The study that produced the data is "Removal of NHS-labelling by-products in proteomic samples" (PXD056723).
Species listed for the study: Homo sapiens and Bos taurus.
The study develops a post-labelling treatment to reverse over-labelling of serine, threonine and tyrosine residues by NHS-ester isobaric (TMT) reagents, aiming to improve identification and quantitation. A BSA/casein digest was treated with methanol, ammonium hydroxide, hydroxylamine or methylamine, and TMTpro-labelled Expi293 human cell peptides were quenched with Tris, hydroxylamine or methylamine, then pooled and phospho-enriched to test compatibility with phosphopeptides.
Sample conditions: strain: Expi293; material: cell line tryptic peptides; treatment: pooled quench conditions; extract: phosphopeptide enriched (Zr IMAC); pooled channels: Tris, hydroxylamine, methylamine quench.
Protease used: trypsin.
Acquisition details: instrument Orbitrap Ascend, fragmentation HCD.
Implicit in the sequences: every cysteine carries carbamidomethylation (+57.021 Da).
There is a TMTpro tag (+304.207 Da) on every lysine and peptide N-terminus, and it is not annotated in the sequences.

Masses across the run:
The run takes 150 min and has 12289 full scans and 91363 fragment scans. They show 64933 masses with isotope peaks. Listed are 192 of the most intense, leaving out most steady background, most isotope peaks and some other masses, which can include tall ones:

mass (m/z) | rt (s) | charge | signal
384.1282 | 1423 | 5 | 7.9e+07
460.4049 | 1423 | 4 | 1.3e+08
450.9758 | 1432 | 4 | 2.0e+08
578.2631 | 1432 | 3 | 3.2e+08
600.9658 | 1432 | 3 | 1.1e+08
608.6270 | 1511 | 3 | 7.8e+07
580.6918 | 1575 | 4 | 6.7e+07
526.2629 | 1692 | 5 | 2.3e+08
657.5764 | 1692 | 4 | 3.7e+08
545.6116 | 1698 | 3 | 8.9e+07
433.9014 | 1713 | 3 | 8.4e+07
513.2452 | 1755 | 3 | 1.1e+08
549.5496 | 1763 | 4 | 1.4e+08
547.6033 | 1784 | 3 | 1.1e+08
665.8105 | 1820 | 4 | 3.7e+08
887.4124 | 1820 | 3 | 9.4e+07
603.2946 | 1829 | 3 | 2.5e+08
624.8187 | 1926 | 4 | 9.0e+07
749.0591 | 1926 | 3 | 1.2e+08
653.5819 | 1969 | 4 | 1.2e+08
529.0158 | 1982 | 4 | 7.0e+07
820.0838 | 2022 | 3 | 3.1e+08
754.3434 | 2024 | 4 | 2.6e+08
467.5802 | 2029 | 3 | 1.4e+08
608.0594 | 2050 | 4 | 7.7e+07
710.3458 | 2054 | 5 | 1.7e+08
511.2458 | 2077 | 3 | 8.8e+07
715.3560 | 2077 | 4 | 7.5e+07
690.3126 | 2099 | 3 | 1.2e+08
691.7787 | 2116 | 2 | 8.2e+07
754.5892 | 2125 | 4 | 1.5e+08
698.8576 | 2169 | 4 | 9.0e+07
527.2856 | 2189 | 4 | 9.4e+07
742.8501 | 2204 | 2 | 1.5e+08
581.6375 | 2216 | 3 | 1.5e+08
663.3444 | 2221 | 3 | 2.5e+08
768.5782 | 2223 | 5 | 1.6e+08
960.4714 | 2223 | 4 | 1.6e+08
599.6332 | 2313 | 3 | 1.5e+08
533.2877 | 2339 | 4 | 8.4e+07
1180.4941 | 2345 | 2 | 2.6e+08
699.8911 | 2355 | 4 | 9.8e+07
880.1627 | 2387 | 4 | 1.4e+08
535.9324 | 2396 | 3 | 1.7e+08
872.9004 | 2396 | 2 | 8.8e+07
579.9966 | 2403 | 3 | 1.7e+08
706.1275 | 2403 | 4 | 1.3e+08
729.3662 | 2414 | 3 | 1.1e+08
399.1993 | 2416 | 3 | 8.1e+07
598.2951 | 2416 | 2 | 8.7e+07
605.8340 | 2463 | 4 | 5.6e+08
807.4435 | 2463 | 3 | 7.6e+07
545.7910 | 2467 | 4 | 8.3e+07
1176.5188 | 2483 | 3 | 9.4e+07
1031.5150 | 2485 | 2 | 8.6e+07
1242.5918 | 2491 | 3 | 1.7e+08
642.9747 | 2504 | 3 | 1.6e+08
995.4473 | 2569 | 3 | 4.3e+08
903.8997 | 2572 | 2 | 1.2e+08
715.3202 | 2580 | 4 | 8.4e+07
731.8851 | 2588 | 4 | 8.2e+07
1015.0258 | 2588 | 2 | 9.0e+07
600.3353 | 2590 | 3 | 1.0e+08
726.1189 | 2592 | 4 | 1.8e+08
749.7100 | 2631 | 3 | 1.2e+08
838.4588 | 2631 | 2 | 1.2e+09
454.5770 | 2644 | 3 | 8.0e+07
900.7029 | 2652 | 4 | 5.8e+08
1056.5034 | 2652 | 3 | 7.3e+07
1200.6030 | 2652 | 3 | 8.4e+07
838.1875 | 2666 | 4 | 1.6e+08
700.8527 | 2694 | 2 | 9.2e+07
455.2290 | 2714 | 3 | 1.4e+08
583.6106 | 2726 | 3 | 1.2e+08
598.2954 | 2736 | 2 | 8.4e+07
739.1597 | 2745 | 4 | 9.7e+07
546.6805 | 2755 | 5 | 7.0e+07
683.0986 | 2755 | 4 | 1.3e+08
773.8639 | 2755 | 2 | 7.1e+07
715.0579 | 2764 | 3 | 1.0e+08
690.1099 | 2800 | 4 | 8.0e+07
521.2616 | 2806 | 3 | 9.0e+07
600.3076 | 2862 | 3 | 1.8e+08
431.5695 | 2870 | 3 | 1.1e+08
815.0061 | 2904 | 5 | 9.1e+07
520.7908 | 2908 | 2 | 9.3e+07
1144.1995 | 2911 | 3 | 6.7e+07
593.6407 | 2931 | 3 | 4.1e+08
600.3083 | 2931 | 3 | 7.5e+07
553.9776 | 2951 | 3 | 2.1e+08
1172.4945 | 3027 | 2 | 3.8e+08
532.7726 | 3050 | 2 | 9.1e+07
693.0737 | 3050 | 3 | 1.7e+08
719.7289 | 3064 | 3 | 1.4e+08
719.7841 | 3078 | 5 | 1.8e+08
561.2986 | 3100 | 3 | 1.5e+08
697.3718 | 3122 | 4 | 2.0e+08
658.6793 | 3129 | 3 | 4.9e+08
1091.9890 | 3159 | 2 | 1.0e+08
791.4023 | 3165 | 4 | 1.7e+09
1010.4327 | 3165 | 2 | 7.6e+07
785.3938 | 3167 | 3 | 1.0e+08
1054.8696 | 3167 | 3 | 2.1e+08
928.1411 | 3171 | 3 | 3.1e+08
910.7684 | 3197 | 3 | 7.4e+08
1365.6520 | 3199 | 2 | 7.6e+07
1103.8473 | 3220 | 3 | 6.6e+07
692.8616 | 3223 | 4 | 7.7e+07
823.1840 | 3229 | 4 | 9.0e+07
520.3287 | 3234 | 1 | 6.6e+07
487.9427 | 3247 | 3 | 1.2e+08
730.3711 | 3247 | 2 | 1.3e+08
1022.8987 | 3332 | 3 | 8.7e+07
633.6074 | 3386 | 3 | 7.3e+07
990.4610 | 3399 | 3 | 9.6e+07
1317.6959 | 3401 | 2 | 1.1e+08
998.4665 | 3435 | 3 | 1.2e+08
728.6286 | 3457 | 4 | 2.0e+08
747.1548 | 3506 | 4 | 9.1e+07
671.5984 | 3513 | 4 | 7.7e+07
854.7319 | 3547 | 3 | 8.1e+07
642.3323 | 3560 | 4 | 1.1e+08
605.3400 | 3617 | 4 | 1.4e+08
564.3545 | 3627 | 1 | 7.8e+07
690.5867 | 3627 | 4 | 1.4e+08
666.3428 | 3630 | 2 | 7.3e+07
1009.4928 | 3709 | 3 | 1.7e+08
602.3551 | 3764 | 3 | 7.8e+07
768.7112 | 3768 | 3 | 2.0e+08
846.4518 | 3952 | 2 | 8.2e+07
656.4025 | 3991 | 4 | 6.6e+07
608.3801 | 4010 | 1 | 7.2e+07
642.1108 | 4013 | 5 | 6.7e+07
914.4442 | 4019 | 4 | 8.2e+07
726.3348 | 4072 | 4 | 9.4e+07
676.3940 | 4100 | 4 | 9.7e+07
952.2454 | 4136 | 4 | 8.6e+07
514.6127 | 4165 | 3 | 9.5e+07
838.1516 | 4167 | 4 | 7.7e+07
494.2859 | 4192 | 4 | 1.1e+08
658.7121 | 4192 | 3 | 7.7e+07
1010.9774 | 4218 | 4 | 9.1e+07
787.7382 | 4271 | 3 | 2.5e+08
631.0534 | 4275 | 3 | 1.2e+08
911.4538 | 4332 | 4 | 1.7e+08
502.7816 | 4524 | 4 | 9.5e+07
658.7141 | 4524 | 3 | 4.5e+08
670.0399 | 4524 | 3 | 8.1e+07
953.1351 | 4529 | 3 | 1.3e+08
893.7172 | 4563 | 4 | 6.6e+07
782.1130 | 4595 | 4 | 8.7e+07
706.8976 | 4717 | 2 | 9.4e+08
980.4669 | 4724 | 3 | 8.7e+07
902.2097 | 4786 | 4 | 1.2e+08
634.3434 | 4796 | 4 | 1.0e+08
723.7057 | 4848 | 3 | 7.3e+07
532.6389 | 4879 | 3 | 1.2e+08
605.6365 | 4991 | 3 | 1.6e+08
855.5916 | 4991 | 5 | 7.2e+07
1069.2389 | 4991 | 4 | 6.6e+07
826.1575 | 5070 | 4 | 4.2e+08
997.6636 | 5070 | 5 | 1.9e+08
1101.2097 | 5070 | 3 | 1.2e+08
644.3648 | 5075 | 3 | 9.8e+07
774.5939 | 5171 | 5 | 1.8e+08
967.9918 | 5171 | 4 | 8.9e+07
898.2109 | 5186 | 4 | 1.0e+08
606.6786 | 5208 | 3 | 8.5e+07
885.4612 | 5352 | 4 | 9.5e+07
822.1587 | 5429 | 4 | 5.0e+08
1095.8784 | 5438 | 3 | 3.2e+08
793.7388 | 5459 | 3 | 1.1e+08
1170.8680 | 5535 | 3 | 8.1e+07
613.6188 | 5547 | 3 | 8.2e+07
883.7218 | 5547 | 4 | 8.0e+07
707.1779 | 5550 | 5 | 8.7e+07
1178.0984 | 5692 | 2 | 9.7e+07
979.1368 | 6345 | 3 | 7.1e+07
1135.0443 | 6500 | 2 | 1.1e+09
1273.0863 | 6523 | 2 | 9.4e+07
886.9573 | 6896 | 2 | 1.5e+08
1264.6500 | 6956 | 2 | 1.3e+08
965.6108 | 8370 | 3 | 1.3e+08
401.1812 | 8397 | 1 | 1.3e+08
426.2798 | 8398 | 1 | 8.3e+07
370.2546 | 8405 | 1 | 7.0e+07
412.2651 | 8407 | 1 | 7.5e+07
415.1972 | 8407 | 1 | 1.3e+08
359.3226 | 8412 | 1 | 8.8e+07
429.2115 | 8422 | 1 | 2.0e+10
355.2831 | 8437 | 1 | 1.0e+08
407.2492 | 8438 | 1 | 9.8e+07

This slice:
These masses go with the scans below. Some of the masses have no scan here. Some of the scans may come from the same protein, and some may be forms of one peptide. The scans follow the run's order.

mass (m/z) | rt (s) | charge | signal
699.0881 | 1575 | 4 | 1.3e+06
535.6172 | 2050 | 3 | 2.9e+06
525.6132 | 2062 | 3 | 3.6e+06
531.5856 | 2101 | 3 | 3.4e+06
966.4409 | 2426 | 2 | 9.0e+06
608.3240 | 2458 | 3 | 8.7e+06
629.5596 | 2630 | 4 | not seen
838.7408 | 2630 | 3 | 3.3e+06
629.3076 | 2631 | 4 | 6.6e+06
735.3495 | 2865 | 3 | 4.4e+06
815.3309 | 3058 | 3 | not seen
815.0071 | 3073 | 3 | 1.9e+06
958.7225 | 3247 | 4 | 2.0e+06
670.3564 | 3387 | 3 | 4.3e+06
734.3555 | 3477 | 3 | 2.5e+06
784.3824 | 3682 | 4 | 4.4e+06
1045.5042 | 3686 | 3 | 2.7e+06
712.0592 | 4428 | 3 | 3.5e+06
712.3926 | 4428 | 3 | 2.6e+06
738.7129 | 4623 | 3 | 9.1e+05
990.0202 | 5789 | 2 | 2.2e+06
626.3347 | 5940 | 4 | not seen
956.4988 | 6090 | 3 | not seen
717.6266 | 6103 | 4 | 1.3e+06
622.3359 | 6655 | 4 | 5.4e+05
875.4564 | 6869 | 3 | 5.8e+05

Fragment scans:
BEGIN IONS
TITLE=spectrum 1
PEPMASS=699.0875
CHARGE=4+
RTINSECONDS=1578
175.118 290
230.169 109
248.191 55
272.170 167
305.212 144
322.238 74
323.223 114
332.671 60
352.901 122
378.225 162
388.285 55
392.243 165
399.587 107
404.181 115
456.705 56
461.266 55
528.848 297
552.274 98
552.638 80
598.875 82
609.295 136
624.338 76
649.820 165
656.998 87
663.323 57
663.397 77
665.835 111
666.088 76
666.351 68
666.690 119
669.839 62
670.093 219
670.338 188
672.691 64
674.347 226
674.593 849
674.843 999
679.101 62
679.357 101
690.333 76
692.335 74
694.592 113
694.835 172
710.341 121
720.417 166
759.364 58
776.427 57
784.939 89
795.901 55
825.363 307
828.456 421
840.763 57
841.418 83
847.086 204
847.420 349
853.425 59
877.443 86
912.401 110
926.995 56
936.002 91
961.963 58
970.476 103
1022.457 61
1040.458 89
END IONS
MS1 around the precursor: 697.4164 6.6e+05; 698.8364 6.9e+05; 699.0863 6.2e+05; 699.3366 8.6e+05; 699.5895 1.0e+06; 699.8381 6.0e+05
Leading candidate: SCGTDSQSENEAS[Phospho]PVKRPR
P(correct): 99%
From: AN1-type zinc finger protein 3 (ZFAND3, Q9H8U3)
Identified fragments: 175.118 is y1 | 272.170 is y2 | 305.212 is cleaved tag | 352.901 is y6+++ | 392.243 is b1 | 528.848 is y6++ | 552.274 is b2 | 598.875 is y8-H3PO4++ | 609.295 is b3 | 656.998 is y14+++ | 663.397 is y9-H3PO4++ | 674.593 is precursor-H3PO4++++ | 674.843 is precursor-H3PO4++++ M+1 | 692.335 is b4-H2O | 694.592 is precursor-H2O++++ | 694.835 is precursor-NH3++++ | 710.341 is b4 | 720.417 is y10-H3PO4++ | 784.939 is y11-H3PO4++ | 825.363 is b5 | 828.456 is y12-H3PO4++ | 877.443 is y12++ | 912.401 is b6 | 936.002 is y14-H3PO4++ | 1040.458 is b7

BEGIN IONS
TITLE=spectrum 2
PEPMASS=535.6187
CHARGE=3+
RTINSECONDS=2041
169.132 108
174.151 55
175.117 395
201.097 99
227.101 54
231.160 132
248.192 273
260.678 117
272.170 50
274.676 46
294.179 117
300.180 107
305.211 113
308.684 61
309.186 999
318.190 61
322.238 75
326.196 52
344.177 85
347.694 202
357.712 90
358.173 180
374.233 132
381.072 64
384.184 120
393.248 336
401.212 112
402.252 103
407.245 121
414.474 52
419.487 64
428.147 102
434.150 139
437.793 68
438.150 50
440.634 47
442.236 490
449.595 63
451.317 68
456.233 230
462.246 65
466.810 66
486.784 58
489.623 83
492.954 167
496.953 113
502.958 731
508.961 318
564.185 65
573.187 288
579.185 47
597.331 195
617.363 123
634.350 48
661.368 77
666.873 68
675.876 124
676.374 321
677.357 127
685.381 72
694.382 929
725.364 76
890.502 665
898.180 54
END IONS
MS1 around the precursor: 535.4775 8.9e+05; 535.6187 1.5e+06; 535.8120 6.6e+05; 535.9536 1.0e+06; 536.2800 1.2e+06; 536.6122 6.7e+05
Leading candidate: RSS[Phospho]PVPPVPER
P(correct): 95%
From: Protein FAM83H (FAM83H, Q6ZRV2)
Identified fragments: 175.117 is y1 | 227.101 is int. PE | 231.160 is b1++ | 274.676 is b2++ | 294.179 is int. PVP | 305.211 is cleaved tag | 309.186 is b3-H3PO4++ | 347.694 is y6++ | 357.712 is b4-H3PO4++ | 358.173 is b3++ | 384.184 is y3-NH3 | 393.248 is int. VPPV | 401.212 is y3 | 407.245 is b5-H3PO4++ | 456.233 is b5++ | 502.958 is precursor-H3PO4+++ | 597.331 is y5 | 617.363 is b3-H3PO4 | 666.873 is b10-H3PO4++ | 676.374 is y6-H2O | 677.357 is y6-NH3 | 694.382 is y6 | 890.502 is y8

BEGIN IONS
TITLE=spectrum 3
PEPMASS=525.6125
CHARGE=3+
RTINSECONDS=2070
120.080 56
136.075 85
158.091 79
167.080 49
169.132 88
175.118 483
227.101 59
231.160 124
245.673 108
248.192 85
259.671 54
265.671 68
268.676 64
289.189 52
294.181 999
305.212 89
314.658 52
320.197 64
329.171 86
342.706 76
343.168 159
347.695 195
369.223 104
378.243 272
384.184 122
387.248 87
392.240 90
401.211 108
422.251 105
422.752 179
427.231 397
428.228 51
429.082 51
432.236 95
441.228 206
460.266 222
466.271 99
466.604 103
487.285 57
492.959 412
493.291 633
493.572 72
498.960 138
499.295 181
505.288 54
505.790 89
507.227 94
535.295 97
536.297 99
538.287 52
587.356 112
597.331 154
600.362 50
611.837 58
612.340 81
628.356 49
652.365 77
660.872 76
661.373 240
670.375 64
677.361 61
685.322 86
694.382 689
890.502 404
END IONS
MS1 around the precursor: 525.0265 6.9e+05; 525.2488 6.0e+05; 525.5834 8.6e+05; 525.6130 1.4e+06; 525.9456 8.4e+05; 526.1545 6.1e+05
Leading candidate: RGS[Phospho]PVPPVPER
P(correct): 99%
From: Protein FAM83H (FAM83H, Q6ZRV2)
Identified fragments: 158.091 is y1-NH3 | 175.118 is y1 | 227.101 is int. PE | 231.160 is b1++ | 259.671 is b2++ | 294.181 is b3-H3PO4++ | 305.212 is cleaved tag | 342.706 is b4-H3PO4++ | 343.168 is b3++ | 347.695 is y6++ | 384.184 is y3-NH3 | 392.240 is b5-H3PO4++ | 401.211 is y3 | 441.228 is b5++ | 492.959 is precursor-H3PO4+++ | 493.291 is precursor-H3PO4+++ M+1 | 587.356 is b3-H3PO4 | 597.331 is y5 | 677.361 is y6-NH3 | 694.382 is y6 | 890.502 is y8

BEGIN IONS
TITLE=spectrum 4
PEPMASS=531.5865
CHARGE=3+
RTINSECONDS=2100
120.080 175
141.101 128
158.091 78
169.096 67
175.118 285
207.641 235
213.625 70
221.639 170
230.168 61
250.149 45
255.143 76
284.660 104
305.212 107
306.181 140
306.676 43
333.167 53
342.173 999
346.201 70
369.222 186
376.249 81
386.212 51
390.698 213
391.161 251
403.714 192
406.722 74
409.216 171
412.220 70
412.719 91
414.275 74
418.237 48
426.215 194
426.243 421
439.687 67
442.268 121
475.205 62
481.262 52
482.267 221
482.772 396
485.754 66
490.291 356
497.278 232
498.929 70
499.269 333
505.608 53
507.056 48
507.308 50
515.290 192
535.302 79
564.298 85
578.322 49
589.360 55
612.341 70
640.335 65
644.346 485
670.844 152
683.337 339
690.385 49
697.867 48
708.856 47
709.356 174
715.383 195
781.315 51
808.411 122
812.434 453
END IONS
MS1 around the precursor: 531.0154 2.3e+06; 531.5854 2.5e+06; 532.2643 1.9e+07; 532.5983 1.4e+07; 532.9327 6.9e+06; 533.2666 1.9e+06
Leading candidate: HGS[Phospho]DPAFAPGPR
P(correct): 99%
From: Protein FAM83H (FAM83H, Q6ZRV2)
Identified fragments: 120.080 is F immonium | 141.101 is int. PA-CO | 158.091 is y1-NH3 | 169.096 is int. PA | 175.118 is y1 | 213.625 is y4++ | 221.639 is b1++ | 250.149 is b2++ | 255.143 is y2-NH3 | 284.660 is b3-H3PO4++ | 305.212 is cleaved tag | 342.173 is b4-H3PO4++ | 390.698 is b5-H3PO4++ | 391.161 is b4++ | 406.722 is y8++ | 409.216 is y4-NH3 | 414.275 is a1 | 426.215 is b6-H3PO4++ | 426.243 is y4 | 439.687 is b5++ | 442.268 is b1 | 475.205 is b6++ | 497.278 is y5 | 498.929 is precursor-H3PO4+++ | 644.346 is y6 | 683.337 is b4-H3PO4 | 715.383 is y7 | 781.315 is b4 | 812.434 is y8

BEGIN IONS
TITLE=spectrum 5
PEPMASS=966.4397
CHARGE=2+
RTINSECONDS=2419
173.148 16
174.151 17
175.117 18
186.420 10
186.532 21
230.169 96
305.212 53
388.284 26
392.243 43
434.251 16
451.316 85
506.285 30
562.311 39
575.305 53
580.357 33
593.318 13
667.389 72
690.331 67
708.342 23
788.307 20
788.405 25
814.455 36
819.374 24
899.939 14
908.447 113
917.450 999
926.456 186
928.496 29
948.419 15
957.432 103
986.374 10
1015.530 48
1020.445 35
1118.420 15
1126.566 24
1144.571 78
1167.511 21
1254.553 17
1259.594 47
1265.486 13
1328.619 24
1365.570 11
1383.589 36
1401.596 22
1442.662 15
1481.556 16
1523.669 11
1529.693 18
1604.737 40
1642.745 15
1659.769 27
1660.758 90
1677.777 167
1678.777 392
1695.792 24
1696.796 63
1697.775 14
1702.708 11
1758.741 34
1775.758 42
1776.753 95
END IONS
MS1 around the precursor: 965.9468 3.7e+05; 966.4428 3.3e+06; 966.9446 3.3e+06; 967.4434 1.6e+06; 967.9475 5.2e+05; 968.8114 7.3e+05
Leading candidate: SNS[Phospho]DESNFSEK
P(correct): 99%
From: B-cell lymphoma/leukemia 10 (BCL10, O95999)
Identified fragments: 305.212 is cleaved tag | 392.243 is b1 | 451.316 is y1 | 506.285 is b2 | 575.305 is b3-H3PO4 | 580.357 is y2 | 667.389 is y3 | 690.331 is b4-H3PO4 | 788.307 is b4 | 814.455 is y4 | 819.374 is b5-H3PO4 | 917.450 is precursor-H3PO4++ | 928.496 is y5 | 957.432 is precursor-H2O++ | 986.374 is b6-H2O | 1015.530 is y6 | 1020.445 is b7-H3PO4 | 1118.420 is b7 | 1126.566 is y7-H2O | 1144.571 is y7 | 1167.511 is b8-H3PO4 | 1254.553 is b9-H3PO4 | 1259.594 is y8 | 1265.486 is b8 | 1328.619 is y9-H3PO4 | 1383.589 is b10-H3PO4 | 1442.662 is y10-H3PO4 | 1481.556 is b10

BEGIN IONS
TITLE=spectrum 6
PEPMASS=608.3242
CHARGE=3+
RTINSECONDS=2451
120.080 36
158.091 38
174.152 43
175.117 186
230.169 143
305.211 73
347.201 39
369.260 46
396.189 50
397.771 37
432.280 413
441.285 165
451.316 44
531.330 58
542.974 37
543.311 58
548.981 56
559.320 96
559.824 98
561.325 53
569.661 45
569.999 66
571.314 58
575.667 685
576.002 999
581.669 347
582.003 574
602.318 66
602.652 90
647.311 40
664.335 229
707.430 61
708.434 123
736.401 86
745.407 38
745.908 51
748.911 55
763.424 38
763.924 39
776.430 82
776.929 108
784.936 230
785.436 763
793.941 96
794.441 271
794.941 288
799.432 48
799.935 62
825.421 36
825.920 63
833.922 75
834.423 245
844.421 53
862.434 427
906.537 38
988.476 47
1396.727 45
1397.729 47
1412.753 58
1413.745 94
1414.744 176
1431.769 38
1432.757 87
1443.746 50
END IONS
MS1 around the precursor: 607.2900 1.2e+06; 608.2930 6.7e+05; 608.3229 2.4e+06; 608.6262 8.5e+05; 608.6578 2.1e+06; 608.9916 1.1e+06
Leading candidate: KGS[Phospho]PTPGFSTR
P(correct): 99%
From: Protein FAM83H (FAM83H, Q6ZRV2)
Identified fragments: 120.080 is F immonium | 158.091 is y1-NH3 | 175.117 is y1 | 305.211 is cleaved tag | 369.260 is b1++ | 397.771 is b2++ | 432.280 is b3-H3PO4++ | 531.330 is b5-H3PO4++ | 571.314 is b5-H2O++ | 575.667 is precursor-H3PO4+++ | 576.002 is precursor-H3PO4+++ M+1 | 602.318 is precursor-H2O+++ | 602.652 is precursor-NH3+++ | 647.311 is y6-NH3 | 664.335 is y6 | 844.421 is y8-H2O | 862.434 is y8 | 988.476 is y10-H3PO4 | 1443.746 is b8-NH3

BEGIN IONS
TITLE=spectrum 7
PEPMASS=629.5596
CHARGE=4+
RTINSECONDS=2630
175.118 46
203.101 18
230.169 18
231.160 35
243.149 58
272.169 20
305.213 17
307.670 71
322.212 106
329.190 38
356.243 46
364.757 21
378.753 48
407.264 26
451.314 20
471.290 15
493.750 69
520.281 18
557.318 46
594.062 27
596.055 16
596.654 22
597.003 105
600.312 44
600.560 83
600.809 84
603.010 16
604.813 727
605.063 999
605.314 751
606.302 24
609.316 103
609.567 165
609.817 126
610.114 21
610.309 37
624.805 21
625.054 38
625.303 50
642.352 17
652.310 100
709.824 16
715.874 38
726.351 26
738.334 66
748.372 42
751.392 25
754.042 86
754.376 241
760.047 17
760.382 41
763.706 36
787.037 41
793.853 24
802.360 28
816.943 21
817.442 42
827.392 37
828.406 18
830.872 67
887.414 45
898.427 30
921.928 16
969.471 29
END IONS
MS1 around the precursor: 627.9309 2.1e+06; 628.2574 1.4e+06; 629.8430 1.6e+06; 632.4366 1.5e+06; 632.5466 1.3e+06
Leading candidate: RLS[Phospho]LGQGDSTEAATEERGPR as its M+1 isotope
P(correct): 99%
From: Protein FAM83H (FAM83H, Q6ZRV2)
Identified fragments: 175.118 is y1 | 231.160 is b1++ | 243.149 is y4++ | 272.169 is y2 | 305.213 is cleaved tag | 307.670 is y5++ | 322.212 is b3-H3PO4++ | 329.190 is y3 | 378.753 is b4-H3PO4++ | 407.264 is b5-H3PO4++ | 471.290 is b6-H3PO4++ | 493.750 is y9++ | 520.281 is b6++ | 557.318 is b8-H3PO4++ | 604.813 is precursor-H3PO4++++ | 605.063 is precursor-H3PO4++++ M+1 | 605.314 is precursor-H3PO4++++ M+2 | 606.302 is b8++ | 624.805 is precursor-H2O++++ | 625.054 is precursor-NH3++++ | 625.303 is precursor-NH3++++ M+1 | 652.310 is y12++ | 709.824 is y13++ | 715.874 is b11-H3PO4++ | 726.351 is y6-NH3 | 738.334 is y14++ | 751.392 is b12-H3PO4++ | 793.853 is y15-NH3++ | 802.360 is y15++ | 827.392 is y7-NH3 | 830.872 is y16++ | 887.414 is y17++ | 898.427 is y8-NH3 | 921.928 is y18-H3PO4++ | 969.471 is y9-NH3

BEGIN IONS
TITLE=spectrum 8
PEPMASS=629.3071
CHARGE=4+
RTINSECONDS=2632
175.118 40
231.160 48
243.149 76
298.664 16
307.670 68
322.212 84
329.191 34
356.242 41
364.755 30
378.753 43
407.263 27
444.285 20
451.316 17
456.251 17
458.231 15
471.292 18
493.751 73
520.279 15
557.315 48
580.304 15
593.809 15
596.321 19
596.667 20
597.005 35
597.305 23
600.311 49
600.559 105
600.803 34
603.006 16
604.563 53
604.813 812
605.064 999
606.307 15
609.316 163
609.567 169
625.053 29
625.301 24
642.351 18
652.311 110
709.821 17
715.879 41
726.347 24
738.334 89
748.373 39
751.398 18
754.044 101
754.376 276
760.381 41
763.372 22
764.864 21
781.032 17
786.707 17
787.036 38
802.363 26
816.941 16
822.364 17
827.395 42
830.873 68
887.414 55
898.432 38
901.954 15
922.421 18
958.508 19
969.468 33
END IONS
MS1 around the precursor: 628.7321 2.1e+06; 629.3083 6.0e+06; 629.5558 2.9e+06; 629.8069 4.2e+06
Leading candidate: RLS[Phospho]LGQGDSTEAATEERGPR
P(correct): 99%
From: Protein FAM83H (FAM83H, Q6ZRV2)
Identified fragments: 175.118 is y1 | 231.160 is b1++ | 243.149 is y4++ | 298.664 is y5-H2O++ | 307.670 is y5++ | 322.212 is b3-H3PO4++ | 329.191 is y3 | 378.753 is b4-H3PO4++ | 407.263 is b5-H3PO4++ | 456.251 is b5++ | 458.231 is y8++ | 471.292 is b6-H3PO4++ | 493.751 is y9++ | 520.279 is b6++ | 557.315 is b8-H3PO4++ | 596.321 is y5-H2O | 597.305 is y5-NH3 | 604.813 is precursor-H3PO4++++ | 605.064 is precursor-H3PO4++++ M+1 | 606.307 is b8++ | 625.053 is precursor-NH3++++ | 625.301 is precursor-NH3++++ M+1 | 652.311 is y12++ | 709.821 is y13++ | 715.879 is b11-H3PO4++ | 726.347 is y6-NH3 | 738.334 is y14++ | 751.398 is b12-H3PO4++ | 764.864 is b11++ | 802.363 is y15++ | 822.364 is y16-NH3++ | 827.395 is y7-NH3 | 830.873 is y16++ | 887.414 is y17++ | 898.432 is y8-NH3 | 901.954 is b15-H3PO4++ | 969.468 is y9-NH3

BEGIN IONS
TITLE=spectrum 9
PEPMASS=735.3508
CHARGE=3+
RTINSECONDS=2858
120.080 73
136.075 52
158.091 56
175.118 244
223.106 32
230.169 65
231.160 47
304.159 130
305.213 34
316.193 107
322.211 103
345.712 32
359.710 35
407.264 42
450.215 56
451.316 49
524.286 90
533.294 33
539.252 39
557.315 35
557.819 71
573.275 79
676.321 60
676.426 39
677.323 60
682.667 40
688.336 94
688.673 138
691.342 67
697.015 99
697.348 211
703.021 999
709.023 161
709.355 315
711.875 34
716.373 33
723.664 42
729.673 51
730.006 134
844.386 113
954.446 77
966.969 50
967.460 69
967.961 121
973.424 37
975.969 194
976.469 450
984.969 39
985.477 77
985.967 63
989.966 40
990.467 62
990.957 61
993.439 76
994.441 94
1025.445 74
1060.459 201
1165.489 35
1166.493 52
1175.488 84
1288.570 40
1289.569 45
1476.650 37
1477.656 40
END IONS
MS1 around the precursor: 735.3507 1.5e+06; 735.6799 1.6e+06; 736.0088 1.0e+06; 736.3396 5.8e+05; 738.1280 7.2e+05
Leading candidate: RLS[Phospho]LGQGDSTEAATEER
P(correct): 99%
From: Protein FAM83H (FAM83H, Q6ZRV2)
Identified fragments: 158.091 is y1-NH3 | 175.118 is y1 | 231.160 is b1++ | 304.159 is y2 | 305.213 is cleaved tag | 322.211 is b3-H3PO4++ | 407.264 is b5-H3PO4++ | 557.315 is b8-H3PO4++ | 676.321 is y6 | 691.342 is b10-H2O++ | 729.673 is precursor-NH3+++ | 993.439 is y9 | 994.441 is y9 M+1 | 1165.489 is y11

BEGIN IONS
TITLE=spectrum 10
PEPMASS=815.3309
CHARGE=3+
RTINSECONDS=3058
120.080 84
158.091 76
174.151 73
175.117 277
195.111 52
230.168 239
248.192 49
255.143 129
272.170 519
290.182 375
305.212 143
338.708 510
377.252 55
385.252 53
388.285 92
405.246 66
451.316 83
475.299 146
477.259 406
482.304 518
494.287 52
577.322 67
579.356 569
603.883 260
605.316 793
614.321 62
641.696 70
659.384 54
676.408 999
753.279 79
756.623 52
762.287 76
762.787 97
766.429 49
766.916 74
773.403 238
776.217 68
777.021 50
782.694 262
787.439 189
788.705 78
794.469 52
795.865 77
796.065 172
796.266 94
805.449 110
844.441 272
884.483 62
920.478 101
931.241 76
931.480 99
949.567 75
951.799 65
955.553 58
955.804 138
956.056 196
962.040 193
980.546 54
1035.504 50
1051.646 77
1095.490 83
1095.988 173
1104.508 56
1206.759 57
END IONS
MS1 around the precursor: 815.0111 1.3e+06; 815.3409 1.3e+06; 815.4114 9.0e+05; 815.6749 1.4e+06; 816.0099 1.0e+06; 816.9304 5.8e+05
Leading candidate: GDQPAAS[Phospho]DS[Phospho]DDDEPPPLPR as its M+1 isotope
P(correct): 99%
From: Membrane-associated progesterone receptor component 1 (PGRMC1, Q17QC0, Bos taurus)
Identified fragments: 158.091 is y1-NH3 | 175.117 is y1 | 195.111 is int. PP | 255.143 is y2-NH3 | 272.170 is y2 | 290.182 is y5++ | 305.212 is cleaved tag | 338.708 is y6++ | 385.252 is y3 | 405.246 is int. PPPL | 477.259 is b2 | 482.304 is y4 | 577.322 is a3 | 579.356 is y5 | 605.316 is b3 | 659.384 is y6-NH3 | 676.408 is y6 | 773.403 is b5 | 787.439 is y7-H2O | 805.449 is y7 | 844.441 is b6 | 920.478 is y8 | 1035.504 is y9

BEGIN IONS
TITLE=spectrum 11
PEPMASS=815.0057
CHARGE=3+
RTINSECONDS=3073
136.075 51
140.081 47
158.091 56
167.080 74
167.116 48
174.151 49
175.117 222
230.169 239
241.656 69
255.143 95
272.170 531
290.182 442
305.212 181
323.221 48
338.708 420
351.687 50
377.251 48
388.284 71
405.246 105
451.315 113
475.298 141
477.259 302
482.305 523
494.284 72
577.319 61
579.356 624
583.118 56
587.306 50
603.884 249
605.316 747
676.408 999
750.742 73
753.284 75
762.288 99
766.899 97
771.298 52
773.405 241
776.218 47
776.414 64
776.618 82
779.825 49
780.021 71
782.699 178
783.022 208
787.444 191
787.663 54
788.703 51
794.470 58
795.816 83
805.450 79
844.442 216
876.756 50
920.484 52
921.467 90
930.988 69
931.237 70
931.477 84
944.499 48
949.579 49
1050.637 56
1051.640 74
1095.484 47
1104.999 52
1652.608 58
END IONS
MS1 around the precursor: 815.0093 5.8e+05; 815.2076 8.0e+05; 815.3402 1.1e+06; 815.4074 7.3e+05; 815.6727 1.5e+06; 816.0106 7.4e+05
Leading candidate: GDQPAAS[Phospho]DS[Phospho]DDDEPPPLPR
P(correct): 99%
From: Membrane-associated progesterone receptor component 1 (PGRMC1, Q17QC0, Bos taurus)
Identified fragments: 158.091 is y1-NH3 | 175.117 is y1 | 241.656 is y4++ | 255.143 is y2-NH3 | 272.170 is y2 | 290.182 is y5++ | 305.212 is cleaved tag | 338.708 is y6++ | 405.246 is int. PPPL | 477.259 is b2 | 482.305 is y4 | 577.319 is a3 | 579.356 is y5 | 587.306 is b3-H2O | 605.316 is b3 | 676.408 is y6 | 773.405 is b5 | 787.444 is y7-H2O | 805.450 is y7 | 844.442 is b6 | 920.484 is y8

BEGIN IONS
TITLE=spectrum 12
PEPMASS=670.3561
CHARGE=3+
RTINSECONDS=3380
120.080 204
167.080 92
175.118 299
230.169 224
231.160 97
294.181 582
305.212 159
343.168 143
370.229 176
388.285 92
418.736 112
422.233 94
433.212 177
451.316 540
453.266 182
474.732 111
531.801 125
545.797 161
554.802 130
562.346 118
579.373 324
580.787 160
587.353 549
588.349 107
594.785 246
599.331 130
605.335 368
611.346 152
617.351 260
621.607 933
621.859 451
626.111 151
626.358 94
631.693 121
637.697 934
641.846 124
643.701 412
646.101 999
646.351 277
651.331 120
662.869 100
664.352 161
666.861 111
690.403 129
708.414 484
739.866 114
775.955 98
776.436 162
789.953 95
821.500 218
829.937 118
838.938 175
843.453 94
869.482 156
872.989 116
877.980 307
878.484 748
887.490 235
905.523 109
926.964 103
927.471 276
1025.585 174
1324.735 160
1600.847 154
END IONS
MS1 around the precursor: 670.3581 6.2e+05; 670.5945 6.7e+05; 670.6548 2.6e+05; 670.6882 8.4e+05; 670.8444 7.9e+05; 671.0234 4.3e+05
Leading candidate: RGS[Phospho]PTTGFIEQK
P(correct): 99%
From: Protein FAM83H (FAM83H, Q6ZRV2)
Identified fragments: 120.080 is F immonium | 231.160 is b1++ | 294.181 is b3-H3PO4++ | 305.212 is cleaved tag | 343.168 is b3++ | 433.212 is b5-H2O++ | 451.316 is y1 | 545.797 is b8-H3PO4++ | 562.346 is y2-NH3 | 579.373 is y2 | 587.353 is b3-H3PO4 | 594.785 is b8++ | 605.335 is y8-H2O++ | 637.697 is precursor-H3PO4+++ | 651.331 is b9++ | 662.869 is y9++ | 664.352 is precursor-H2O+++ | 666.861 is b10-H3PO4++ | 690.403 is y3-H2O | 708.414 is y3 | 821.500 is y4 | 1025.585 is y6 | 1324.735 is y9

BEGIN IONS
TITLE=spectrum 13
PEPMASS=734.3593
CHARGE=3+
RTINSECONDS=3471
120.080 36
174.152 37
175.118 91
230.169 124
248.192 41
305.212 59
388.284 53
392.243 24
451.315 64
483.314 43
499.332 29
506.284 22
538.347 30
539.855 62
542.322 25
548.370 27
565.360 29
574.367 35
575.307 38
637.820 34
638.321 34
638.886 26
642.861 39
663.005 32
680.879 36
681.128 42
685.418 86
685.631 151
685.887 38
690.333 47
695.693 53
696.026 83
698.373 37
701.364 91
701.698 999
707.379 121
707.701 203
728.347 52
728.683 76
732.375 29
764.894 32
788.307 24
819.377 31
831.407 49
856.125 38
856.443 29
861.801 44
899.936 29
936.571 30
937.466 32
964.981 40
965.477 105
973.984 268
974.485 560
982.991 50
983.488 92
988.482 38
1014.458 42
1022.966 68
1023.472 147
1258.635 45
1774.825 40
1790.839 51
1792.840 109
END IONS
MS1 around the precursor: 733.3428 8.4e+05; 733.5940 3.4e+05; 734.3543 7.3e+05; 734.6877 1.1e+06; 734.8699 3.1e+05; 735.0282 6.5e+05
Against scan 5, the neutral mass is about 269.19 Da heavier. Recurring here: scan 5's b1, b2 and b4. Moved by the same mass: scan 5's y3 to 936.571 (y5 here).
Leading candidate: SNS[Phospho]DESNFSEKLR
P(correct): 99%
From: B-cell lymphoma/leukemia 10 (BCL10, O95999)
Identified fragments: 120.080 is F immonium | 175.118 is y1 | 305.212 is cleaved tag | 392.243 is b1 | 506.284 is b2 | 542.322 is y6++ | 575.307 is b3-H3PO4 | 642.861 is y8++ | 690.333 is b4-H3PO4 | 698.373 is y9-H2O++ | 701.698 is precursor-H3PO4+++ | 707.379 is y9++ | 728.347 is precursor-H2O+++ | 728.683 is precursor-NH3+++ | 764.894 is y10++ | 788.307 is b4 | 819.377 is b5-H3PO4 | 936.571 is y5 | 964.981 is b12-H3PO4++

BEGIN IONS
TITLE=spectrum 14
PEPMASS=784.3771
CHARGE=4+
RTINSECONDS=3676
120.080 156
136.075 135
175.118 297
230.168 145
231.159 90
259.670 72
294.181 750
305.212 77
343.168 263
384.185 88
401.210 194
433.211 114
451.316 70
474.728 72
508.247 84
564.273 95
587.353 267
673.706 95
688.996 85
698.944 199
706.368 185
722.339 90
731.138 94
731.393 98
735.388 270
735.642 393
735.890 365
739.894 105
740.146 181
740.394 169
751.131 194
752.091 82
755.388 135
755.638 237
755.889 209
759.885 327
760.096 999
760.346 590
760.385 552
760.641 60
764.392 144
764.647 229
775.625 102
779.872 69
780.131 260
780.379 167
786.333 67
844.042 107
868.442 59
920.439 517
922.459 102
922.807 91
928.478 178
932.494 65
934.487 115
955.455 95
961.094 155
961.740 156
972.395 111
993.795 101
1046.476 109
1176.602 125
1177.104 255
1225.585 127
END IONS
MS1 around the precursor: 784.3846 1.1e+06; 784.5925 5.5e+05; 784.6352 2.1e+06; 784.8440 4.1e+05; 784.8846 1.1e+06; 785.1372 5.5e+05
Against scan 12, this peptide measures about 1125.43 Da heavier. The peaks in common include that scan's b1++ and b3++. Shifted by that mass, divided by the ion's charge: scan 12's y9++ to 1225.585 (y19++ here).
Leading candidate: RGS[Phospho]PTTGFIEQKGS[Phospho]PTSAYPER
P(correct): 98%
From: Protein FAM83H (FAM83H, Q6ZRV2)
Identified fragments: 120.080 is F immonium | 136.075 is Y immonium | 175.118 is y1 | 231.159 is b1++ | 259.670 is b2++ | 294.181 is b3-H3PO4++ | 305.212 is cleaved tag | 343.168 is b3++ | 384.185 is y3-NH3 | 401.210 is y3 | 433.211 is b5-H2O++ | 564.273 is y4 | 587.353 is b3-H3PO4 | 722.339 is y6 | 739.894 is y11-H3PO4++ | 740.394 is y11-H3PO4++ M+1 | 759.885 is precursor-H3PO4++++ | 779.872 is b11++ | 868.442 is y13-H3PO4++ | 920.439 is y8 | 1046.476 is y10-H3PO4 | 1176.602 is y19-H3PO4++ | 1177.104 is y19-H3PO4++ M+1 | 1225.585 is y19++

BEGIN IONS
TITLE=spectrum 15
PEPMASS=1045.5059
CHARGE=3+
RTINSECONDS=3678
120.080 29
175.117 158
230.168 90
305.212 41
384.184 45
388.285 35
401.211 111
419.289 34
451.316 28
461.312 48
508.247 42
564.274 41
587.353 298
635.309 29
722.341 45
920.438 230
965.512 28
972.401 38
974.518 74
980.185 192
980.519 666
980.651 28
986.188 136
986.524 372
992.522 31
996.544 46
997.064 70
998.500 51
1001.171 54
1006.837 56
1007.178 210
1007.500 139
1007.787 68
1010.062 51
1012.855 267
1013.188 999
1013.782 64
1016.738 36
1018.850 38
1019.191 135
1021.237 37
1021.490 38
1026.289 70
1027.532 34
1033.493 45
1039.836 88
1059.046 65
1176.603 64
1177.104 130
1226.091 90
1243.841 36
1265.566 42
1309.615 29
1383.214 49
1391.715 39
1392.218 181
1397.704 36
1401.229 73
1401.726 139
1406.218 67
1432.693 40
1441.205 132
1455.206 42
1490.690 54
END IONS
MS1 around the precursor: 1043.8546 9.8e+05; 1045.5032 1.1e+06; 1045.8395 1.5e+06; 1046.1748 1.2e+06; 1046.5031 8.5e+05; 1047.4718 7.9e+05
Same neutral mass as scan 14, at another charge and at about the same time. Shared peaks include scan 14's y1, y3, y4, y6 and y8.
Leading candidate: RGS[Phospho]PTTGFIEQKGS[Phospho]PTSAYPER
P(correct): 75%
Not ruled out: RGS[Phospho]PTT[Phospho]GFIEQKGSPTSAYPER, 5%; RGS[Phospho]PT[Phospho]TGFIEQKGSPTSAYPER, 5%
From: Protein FAM83H (FAM83H, Q6ZRV2)
Identified fragments under the best match: 120.080 is F immonium | 175.117 is y1 | 305.212 is cleaved tag | 384.184 is y3-NH3 | 401.211 is y3 | 461.312 is b1 | 564.274 is y4 | 587.353 is b3-H3PO4 | 635.309 is y5 | 722.341 is y6 | 920.438 is y8 | 1039.836 is precursor-NH3+++ | 1059.046 is b14-H3PO4++ | 1176.603 is y19-H3PO4++ | 1177.104 is y19-H3PO4++ M+1

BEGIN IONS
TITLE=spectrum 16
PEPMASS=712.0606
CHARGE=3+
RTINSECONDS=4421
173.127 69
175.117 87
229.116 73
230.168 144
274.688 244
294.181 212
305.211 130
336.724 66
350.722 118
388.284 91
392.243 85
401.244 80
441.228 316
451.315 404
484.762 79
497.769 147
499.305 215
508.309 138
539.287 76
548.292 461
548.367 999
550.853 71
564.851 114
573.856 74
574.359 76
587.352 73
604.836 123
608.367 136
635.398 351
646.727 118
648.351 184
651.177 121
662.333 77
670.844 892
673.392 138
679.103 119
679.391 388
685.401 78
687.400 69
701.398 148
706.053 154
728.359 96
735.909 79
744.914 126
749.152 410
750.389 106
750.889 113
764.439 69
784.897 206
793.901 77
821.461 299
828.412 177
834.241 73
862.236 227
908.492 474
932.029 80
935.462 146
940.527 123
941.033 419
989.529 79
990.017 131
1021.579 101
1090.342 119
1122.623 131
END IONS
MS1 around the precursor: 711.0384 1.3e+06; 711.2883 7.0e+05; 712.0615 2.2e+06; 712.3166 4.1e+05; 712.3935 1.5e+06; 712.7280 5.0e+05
Leading candidate: RGS[Phospho]LTLTISGESPK
P(correct): 98%
From: Protein FAM83H (FAM83H, Q6ZRV2)
Identified fragments: 274.688 is y2++ | 294.181 is b3-H3PO4++ | 305.211 is cleaved tag | 350.722 is b4-H3PO4++ | 401.244 is b5-H3PO4++ | 441.228 is b5-H2O++ | 451.315 is y1 | 497.769 is b6-H2O++ | 508.309 is b7-H3PO4++ | 548.292 is b7-H2O++ | 548.367 is y2 | 564.851 is b8-H3PO4++ | 587.352 is b3-H3PO4 | 604.836 is b8-H2O++ | 608.367 is b9-H3PO4++ | 635.398 is y3 | 648.351 is b9-H2O++ | 701.398 is b11-H3PO4++ | 706.053 is precursor-H2O+++ | 744.914 is b12-H3PO4++ | 750.389 is b11++ | 750.889 is b11++ M+1 | 764.439 is y4 | 784.897 is b12-H2O++ | 793.901 is b12++ | 821.461 is y5 | 908.492 is y6 | 1021.579 is y7 | 1122.623 is y8

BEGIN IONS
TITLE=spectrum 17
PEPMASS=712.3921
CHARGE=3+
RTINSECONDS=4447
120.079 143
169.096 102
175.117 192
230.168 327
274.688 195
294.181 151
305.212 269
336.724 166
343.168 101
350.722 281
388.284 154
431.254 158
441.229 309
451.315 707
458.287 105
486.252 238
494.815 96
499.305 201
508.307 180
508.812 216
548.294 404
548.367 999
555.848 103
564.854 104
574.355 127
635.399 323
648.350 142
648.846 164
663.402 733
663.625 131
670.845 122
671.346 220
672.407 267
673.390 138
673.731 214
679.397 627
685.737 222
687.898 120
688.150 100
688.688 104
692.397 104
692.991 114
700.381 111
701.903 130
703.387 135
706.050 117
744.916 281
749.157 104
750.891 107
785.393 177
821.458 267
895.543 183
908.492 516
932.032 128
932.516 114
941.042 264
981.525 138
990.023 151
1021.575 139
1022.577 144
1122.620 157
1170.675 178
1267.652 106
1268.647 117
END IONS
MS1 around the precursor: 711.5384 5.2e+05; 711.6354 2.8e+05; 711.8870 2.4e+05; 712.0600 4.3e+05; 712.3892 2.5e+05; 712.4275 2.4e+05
Leading candidate: RGS[Phospho]LTLTISGESPK as its M+1 isotope
P(correct): 98%
From: Protein FAM83H (FAM83H, Q6ZRV2)
Identified fragments: 274.688 is y2++ | 294.181 is b3-H3PO4++ | 305.212 is cleaved tag | 343.168 is b3++ | 350.722 is b4-H3PO4++ | 441.229 is b5-H2O++ | 451.315 is y1 | 508.307 is b7-H3PO4++ | 508.812 is b7-H3PO4++ M+1 | 548.294 is b7-H2O++ | 548.367 is y2 | 564.854 is b8-H3PO4++ | 635.399 is y3 | 648.350 is b9-H2O++ | 648.846 is b9-NH3++ | 679.397 is precursor-H3PO4+++ | 706.050 is precursor-H2O+++ | 744.916 is b12-H3PO4++ | 785.393 is b12-NH3++ | 821.458 is y5 | 908.492 is y6 | 1021.575 is y7 | 1022.577 is y7 M+1 | 1122.620 is y8

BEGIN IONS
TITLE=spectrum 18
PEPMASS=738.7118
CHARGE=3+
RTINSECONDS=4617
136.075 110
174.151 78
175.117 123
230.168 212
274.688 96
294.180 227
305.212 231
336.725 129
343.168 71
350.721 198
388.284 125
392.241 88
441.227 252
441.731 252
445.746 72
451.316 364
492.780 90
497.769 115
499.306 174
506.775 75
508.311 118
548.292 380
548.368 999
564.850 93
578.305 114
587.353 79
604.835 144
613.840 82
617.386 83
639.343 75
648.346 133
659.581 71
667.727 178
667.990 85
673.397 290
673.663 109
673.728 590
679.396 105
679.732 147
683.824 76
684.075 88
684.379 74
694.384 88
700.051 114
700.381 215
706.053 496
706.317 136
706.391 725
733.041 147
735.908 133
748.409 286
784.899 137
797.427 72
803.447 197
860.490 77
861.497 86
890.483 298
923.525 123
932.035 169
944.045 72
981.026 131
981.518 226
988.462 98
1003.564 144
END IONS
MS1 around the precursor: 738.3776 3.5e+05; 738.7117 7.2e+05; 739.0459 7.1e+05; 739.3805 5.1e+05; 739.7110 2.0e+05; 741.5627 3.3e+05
Compared with scan 16, this peptide measures about 79.95 Da heavier. The peaks in common include that scan's y1, y2 and y2++. Moved by the same mass: scan 16's y6 to 988.462.
Leading candidate: RGS[Phospho]LTLTISGES[Phospho]PK
P(correct): 98%
From: Protein FAM83H (FAM83H, Q6ZRV2)
Identified fragments: 274.688 is y2++ | 294.180 is b3-H3PO4++ | 305.212 is cleaved tag | 343.168 is b3++ | 350.721 is b4-H3PO4++ | 441.227 is b5-H2O++ | 441.731 is b5-H2O++ M+1 | 445.746 is y6-H3PO4++ | 451.316 is y1 | 497.769 is b6-H2O++ | 506.775 is b6++ | 508.311 is b7-H3PO4++ | 548.292 is b7-H2O++ | 548.368 is y2 | 564.850 is b8-H3PO4++ | 587.353 is b3-H3PO4 | 604.835 is b8-H2O++ | 613.840 is b8++ | 617.386 is y3-H3PO4 | 648.346 is b9-H2O++ | 706.053 is precursor-H3PO4+++ | 706.391 is precursor-H3PO4+++ M+1 | 733.041 is precursor-NH3+++ | 784.899 is b12-H3PO4++ | 803.447 is y5-H3PO4 | 890.483 is y6-H3PO4 | 988.462 is y6 | 1003.564 is y7-H3PO4

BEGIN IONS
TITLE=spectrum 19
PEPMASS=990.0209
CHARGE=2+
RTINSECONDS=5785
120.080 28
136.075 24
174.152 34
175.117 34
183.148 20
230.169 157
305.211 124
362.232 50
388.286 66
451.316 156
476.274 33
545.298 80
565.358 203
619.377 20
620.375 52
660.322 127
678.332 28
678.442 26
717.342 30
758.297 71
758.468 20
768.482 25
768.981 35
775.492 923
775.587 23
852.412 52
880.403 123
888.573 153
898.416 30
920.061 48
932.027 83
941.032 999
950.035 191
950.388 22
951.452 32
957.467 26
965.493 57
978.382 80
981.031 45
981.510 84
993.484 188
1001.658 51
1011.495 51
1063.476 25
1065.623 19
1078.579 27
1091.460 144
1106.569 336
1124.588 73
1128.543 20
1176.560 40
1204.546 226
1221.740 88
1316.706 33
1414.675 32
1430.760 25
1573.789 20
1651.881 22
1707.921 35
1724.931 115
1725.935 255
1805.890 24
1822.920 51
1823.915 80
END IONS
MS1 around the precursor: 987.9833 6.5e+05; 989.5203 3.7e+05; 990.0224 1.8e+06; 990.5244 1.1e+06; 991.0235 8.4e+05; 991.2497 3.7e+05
Leading candidate: GNS[Phospho]DGYIIPINK
P(correct): 99%
From: Adhesion G protein-coupled receptor L2 (ADGRL2, O95490)
Identified fragments: 136.075 is Y immonium | 305.211 is cleaved tag | 362.232 is b1 | 451.316 is y1 | 476.274 is b2 | 545.298 is b3-H3PO4 | 565.358 is y2 | 660.322 is b4-H3PO4 | 678.442 is y3 | 717.342 is b5-H3PO4 | 758.297 is b4 | 758.468 is y4-NH3 | 775.492 is y4 | 880.403 is b6-H3PO4 | 888.573 is y5 | 941.032 is precursor-H3PO4++ | 950.388 is a6 | 978.382 is b6 | 981.510 is precursor-NH3++ | 993.484 is b7-H3PO4 | 1001.658 is y6 | 1091.460 is b7 | 1106.569 is b8-H3PO4 | 1204.546 is b8 | 1221.740 is y8 | 1316.706 is b10-H3PO4 | 1414.675 is b10

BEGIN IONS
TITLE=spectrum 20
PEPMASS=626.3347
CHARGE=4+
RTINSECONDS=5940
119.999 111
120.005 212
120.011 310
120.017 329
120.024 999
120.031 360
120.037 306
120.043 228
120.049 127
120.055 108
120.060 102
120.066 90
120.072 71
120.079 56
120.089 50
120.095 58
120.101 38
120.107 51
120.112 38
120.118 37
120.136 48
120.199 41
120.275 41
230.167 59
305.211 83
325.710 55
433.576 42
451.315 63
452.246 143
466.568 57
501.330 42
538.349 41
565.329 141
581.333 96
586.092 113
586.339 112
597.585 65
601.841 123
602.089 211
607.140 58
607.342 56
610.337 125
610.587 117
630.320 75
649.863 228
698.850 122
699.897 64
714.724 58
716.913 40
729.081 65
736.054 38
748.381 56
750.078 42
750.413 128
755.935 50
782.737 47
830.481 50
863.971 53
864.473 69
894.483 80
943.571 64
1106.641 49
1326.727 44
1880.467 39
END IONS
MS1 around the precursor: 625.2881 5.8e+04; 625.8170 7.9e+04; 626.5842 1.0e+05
Leading candidate: M[Oxidation]IISELVHNNLRGS[Phospho]SK
P(correct): 95%
From: Adhesion G protein-coupled receptor L2 (ADGRL2, O95490)
Identified fragments: 305.211 is cleaved tag | 451.315 is y1 | 452.246 is b1 | 501.330 is b2-CH4SO | 538.349 is y2 | 565.329 is b2 | 581.333 is y8-H3PO4++ | 601.841 is precursor-H3PO4++++ | 602.089 is precursor-H3PO4++++ M+1 | 610.337 is precursor-CH4SO++++ | 610.587 is precursor-CH4SO++++ M+1 | 630.320 is y8++ | 649.863 is y9-H3PO4++ | 698.850 is y9++ | 748.381 is y10++ | 755.935 is y11-H3PO4++ | 863.971 is y13-H3PO4++ | 864.473 is y13-H3PO4++ M+1 | 894.483 is b5 | 943.571 is b6-CH4SO | 1106.641 is b7

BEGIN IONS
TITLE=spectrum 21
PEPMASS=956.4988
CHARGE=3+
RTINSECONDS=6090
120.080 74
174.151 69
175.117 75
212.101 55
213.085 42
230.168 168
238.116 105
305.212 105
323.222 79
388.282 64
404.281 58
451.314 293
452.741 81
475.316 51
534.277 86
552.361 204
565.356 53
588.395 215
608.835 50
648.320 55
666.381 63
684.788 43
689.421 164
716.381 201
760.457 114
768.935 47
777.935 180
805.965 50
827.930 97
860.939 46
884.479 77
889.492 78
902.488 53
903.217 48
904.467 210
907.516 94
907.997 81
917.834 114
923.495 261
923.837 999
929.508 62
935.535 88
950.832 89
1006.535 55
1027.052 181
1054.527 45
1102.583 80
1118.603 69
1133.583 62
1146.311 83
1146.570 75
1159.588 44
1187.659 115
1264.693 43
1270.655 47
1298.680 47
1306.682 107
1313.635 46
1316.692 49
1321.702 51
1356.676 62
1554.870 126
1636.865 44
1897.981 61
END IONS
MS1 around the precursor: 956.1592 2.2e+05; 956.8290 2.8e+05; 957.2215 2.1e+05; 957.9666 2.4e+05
Leading candidate: SRESAS[Phospho]PTIPNLDLLEAHTK
P(correct): 75%
Not ruled out: SRES[Phospho]ASPTIPNLDLLEAHTK, 10%; S[Phospho]RESASPTIPNLDLLEAHTK, 10%
From: Lysine-specific demethylase PHF2 (PHF2, O75151)
Identified fragments under the best match: 212.101 is int. PN | 305.212 is cleaved tag | 451.314 is y1 | 452.741 is b6-H3PO4++ | 552.361 is y2 | 648.320 is b9-H2O++ | 666.381 is int. PNLDLL | 689.421 is y3 | 760.457 is y4 | 768.935 is y11-H2O++ | 777.935 is y11++ | 827.930 is b13-H3PO4++ | 884.479 is b14-H3PO4++ | 889.492 is y5 | 904.467 is b6-H3PO4 | 923.837 is precursor-H3PO4+++ | 950.832 is precursor-NH3+++ | 1054.527 is b16++ | 1102.583 is b8-H3PO4 | 1313.635 is b9 | 1554.870 is y11

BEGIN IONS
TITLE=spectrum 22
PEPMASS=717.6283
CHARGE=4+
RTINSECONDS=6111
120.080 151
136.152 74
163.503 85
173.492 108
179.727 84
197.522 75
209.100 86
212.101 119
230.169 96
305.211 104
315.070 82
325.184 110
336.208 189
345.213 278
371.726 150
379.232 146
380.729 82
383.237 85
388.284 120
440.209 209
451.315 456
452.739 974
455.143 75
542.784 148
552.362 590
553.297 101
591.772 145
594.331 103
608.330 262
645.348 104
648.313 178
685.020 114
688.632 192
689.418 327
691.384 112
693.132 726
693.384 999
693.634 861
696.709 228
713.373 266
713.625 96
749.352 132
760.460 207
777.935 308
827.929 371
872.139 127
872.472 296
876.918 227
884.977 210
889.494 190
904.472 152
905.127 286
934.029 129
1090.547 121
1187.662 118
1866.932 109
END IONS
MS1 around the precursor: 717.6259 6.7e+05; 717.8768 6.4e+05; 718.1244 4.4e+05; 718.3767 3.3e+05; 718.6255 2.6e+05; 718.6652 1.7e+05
Leading candidate: SRESAS[Phospho]PTIPNLDLLEAHTK
P(correct): 80%
Not ruled out: SRES[Phospho]ASPTIPNLDLLEAHTK, 5%
From: Lysine-specific demethylase PHF2 (PHF2, O75151)
Identified fragments under the best match: 209.100 is int. AH | 212.101 is int. PN | 305.211 is cleaved tag | 325.184 is int. IPN | 336.208 is y3-H2O++ | 345.213 is y3++ | 371.726 is y4-H2O++ | 380.729 is y4++ | 440.209 is int. PNLD | 451.315 is y1 | 452.739 is b6-H3PO4++ | 552.362 is y2 | 591.772 is b8-H2O++ | 608.330 is b9-H3PO4++ | 648.313 is b9-H2O++ | 689.418 is y3 | 693.132 is precursor-H3PO4++++ | 693.384 is precursor-H3PO4++++ M+1 | 693.634 is precursor-H3PO4++++ M+2 | 713.373 is precursor-NH3++++ | 713.625 is precursor-NH3++++ M+1 | 760.460 is y4 | 777.935 is y11++ | 827.929 is b13-H3PO4++ | 872.472 is y5-NH3 | 876.918 is b13++ | 889.494 is y5 | 904.472 is b6-H3PO4

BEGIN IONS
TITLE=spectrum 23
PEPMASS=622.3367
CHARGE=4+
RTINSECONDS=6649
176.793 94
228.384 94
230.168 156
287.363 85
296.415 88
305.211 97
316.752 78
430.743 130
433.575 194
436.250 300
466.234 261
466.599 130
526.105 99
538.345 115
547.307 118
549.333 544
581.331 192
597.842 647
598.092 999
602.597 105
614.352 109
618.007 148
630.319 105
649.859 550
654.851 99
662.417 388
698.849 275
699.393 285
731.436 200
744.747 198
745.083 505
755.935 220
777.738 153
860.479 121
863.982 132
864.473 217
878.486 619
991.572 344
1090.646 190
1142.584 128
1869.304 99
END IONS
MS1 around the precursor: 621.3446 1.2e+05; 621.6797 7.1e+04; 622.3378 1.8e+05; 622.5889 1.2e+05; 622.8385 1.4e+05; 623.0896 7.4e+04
Compared with scan 20, this peptide measures about 15.99 Da lighter. Recurring here: scan 20's y2, y8++ and y9++. Moved by the same mass: that scan's b1 to 436.250, b2 to 549.333, b5 to 878.486, b7 to 1090.646.
Leading candidate: MIISELVHNNLRGS[Phospho]SK
P(correct): 90%
Not ruled out: MIISELVHNNLRGSS[Phospho]K, 10%
From: Adhesion G protein-coupled receptor L2 (ADGRL2, O95490)
Identified fragments under the best match: 305.211 is cleaved tag | 436.250 is b1 | 466.234 is y9+++ | 538.345 is y2 | 549.333 is b2 | 581.331 is y8-H3PO4++ | 597.842 is precursor-H3PO4++++ | 598.092 is precursor-H3PO4++++ M+1 | 614.352 is b8++ | 630.319 is y8++ | 649.859 is y9-H3PO4++ | 662.417 is b3 | 698.849 is y9++ | 699.393 is y10-H3PO4++ | 731.436 is b4-H2O | 755.935 is y11-H3PO4++ | 860.479 is b5-H2O | 878.486 is b5 | 991.572 is b6 | 1090.646 is b7

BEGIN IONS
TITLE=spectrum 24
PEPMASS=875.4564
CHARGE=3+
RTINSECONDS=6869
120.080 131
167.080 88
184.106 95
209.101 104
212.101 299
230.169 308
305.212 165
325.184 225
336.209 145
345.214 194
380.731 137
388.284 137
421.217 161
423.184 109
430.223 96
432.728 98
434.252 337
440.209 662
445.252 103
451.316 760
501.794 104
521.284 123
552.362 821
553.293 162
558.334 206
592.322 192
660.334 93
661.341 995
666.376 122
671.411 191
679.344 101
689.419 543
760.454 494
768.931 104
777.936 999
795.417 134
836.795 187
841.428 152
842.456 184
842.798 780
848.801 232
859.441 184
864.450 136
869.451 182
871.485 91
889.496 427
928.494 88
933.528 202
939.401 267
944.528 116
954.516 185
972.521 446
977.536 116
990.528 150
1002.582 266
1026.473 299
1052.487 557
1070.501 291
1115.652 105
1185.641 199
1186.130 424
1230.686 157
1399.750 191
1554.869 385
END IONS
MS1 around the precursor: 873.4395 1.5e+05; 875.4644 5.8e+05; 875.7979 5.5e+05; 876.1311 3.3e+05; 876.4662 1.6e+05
Leading candidate: ESAS[Phospho]PTIPNLDLLEAHTK
P(correct): 99%
From: Lysine-specific demethylase PHF2 (PHF2, O75151)
Identified fragments: 184.106 is int. PN-CO | 209.101 is int. AH | 212.101 is int. PN | 305.212 is cleaved tag | 325.184 is int. IPN | 336.209 is y3-H2O++ | 345.214 is y3++ | 380.731 is y4++ | 434.252 is b1 | 440.209 is int. PNLD | 445.252 is y5++ | 451.316 is y1 | 501.794 is y6++ | 521.284 is b2 | 552.362 is y2 | 553.293 is int. PNLDL | 558.334 is y7++ | 592.322 is b3 | 661.341 is b4-H3PO4 | 666.376 is int. PNLDLL | 671.411 is y3-H2O | 689.419 is y3 | 760.454 is y4 | 768.931 is y11-H2O++ | 777.936 is y11++ | 842.798 is precursor-H3PO4+++ | 859.441 is b6-H3PO4 | 869.451 is precursor-H2O+++ | 871.485 is y5-H2O | 889.496 is y5 | 933.528 is y14++ | 939.401 is b6-H2O | 972.521 is b7-H3PO4 | 1002.582 is y6 | 1052.487 is b7-H2O | 1070.501 is b7 | 1230.686 is y8 | 1554.869 is y11

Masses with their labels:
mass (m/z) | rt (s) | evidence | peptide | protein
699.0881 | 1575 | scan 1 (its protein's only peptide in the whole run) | SCGTDSQSENEAS[Phospho]PVKRPR | ZFAND3 (rests on one peptide)
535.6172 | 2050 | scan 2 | RSS[Phospho]PVPPVPER | FAM83H
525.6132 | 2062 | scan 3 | RGS[Phospho]PVPPVPER | FAM83H
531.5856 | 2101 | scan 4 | HGS[Phospho]DPAFAPGPR | FAM83H
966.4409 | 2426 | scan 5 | SNS[Phospho]DESNFSEK | BCL10
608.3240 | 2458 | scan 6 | KGS[Phospho]PTPGFSTR | FAM83H
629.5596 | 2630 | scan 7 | RLS[Phospho]LGQGDSTEAATEERGPR as its M+1 isotope | FAM83H
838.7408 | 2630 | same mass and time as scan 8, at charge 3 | RLS[Phospho]LGQGDSTEAATEERGPR | FAM83H
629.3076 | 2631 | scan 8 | RLS[Phospho]LGQGDSTEAATEERGPR | FAM83H
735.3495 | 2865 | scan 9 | RLS[Phospho]LGQGDSTEAATEER | FAM83H
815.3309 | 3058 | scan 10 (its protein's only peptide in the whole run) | GDQPAAS[Phospho]DS[Phospho]DDDEPPPLPR as its M+1 isotope | PGRMC1 (rests on one peptide)
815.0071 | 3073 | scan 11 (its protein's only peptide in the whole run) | GDQPAAS[Phospho]DS[Phospho]DDDEPPPLPR | PGRMC1 (rests on one peptide)
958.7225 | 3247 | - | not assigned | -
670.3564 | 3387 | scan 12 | RGS[Phospho]PTTGFIEQK | FAM83H
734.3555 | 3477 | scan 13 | SNS[Phospho]DESNFSEKLR | BCL10
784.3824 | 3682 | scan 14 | RGS[Phospho]PTTGFIEQKGS[Phospho]PTSAYPER | FAM83H
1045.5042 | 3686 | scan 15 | RGS[Phospho]PTTGFIEQKGS[Phospho]PTSAYPER (site uncertain) | FAM83H
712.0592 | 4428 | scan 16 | RGS[Phospho]LTLTISGESPK | FAM83H
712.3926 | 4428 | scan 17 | RGS[Phospho]LTLTISGESPK as its M+1 isotope | FAM83H
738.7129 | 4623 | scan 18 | RGS[Phospho]LTLTISGES[Phospho]PK | FAM83H
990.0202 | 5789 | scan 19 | GNS[Phospho]DGYIIPINK | ADGRL2
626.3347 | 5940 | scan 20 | M[Oxidation]IISELVHNNLRGS[Phospho]SK | ADGRL2
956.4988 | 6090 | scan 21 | SRESAS[Phospho]PTIPNLDLLEAHTK (site uncertain) | PHF2
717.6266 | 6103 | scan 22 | SRESAS[Phospho]PTIPNLDLLEAHTK (site uncertain) | PHF2
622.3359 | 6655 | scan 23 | MIISELVHNNLRGS[Phospho]SK (site uncertain) | ADGRL2
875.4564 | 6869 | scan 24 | ESAS[Phospho]PTIPNLDLLEAHTK | PHF2

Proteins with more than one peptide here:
- Scans 2, 3, 4, 6, 7, 8, 9, 12, 14, 15, 16, 17 and 18: 9 peptides of Protein FAM83H (FAM83H, Q6ZRV2). These scans cover residues 521-532, 879-947 and 1001-1020 of its 1179 residues.
- Scans 5 and 13: 2 peptides of B-cell lymphoma/leukemia 10 (BCL10, O95999). These scans cover residues 136-148 of its 233 residues.
- Scans 19, 20 and 23: 2 peptides of Adhesion G protein-coupled receptor L2 (ADGRL2, O95490). These scans cover residues 1262-1277 and 1428-1439 of its 1459 residues.
- Scans 21, 22 and 24: 2 peptides of Lysine-specific demethylase PHF2 (PHF2, O75151). These scans cover residues 534-553 of its 1096 residues.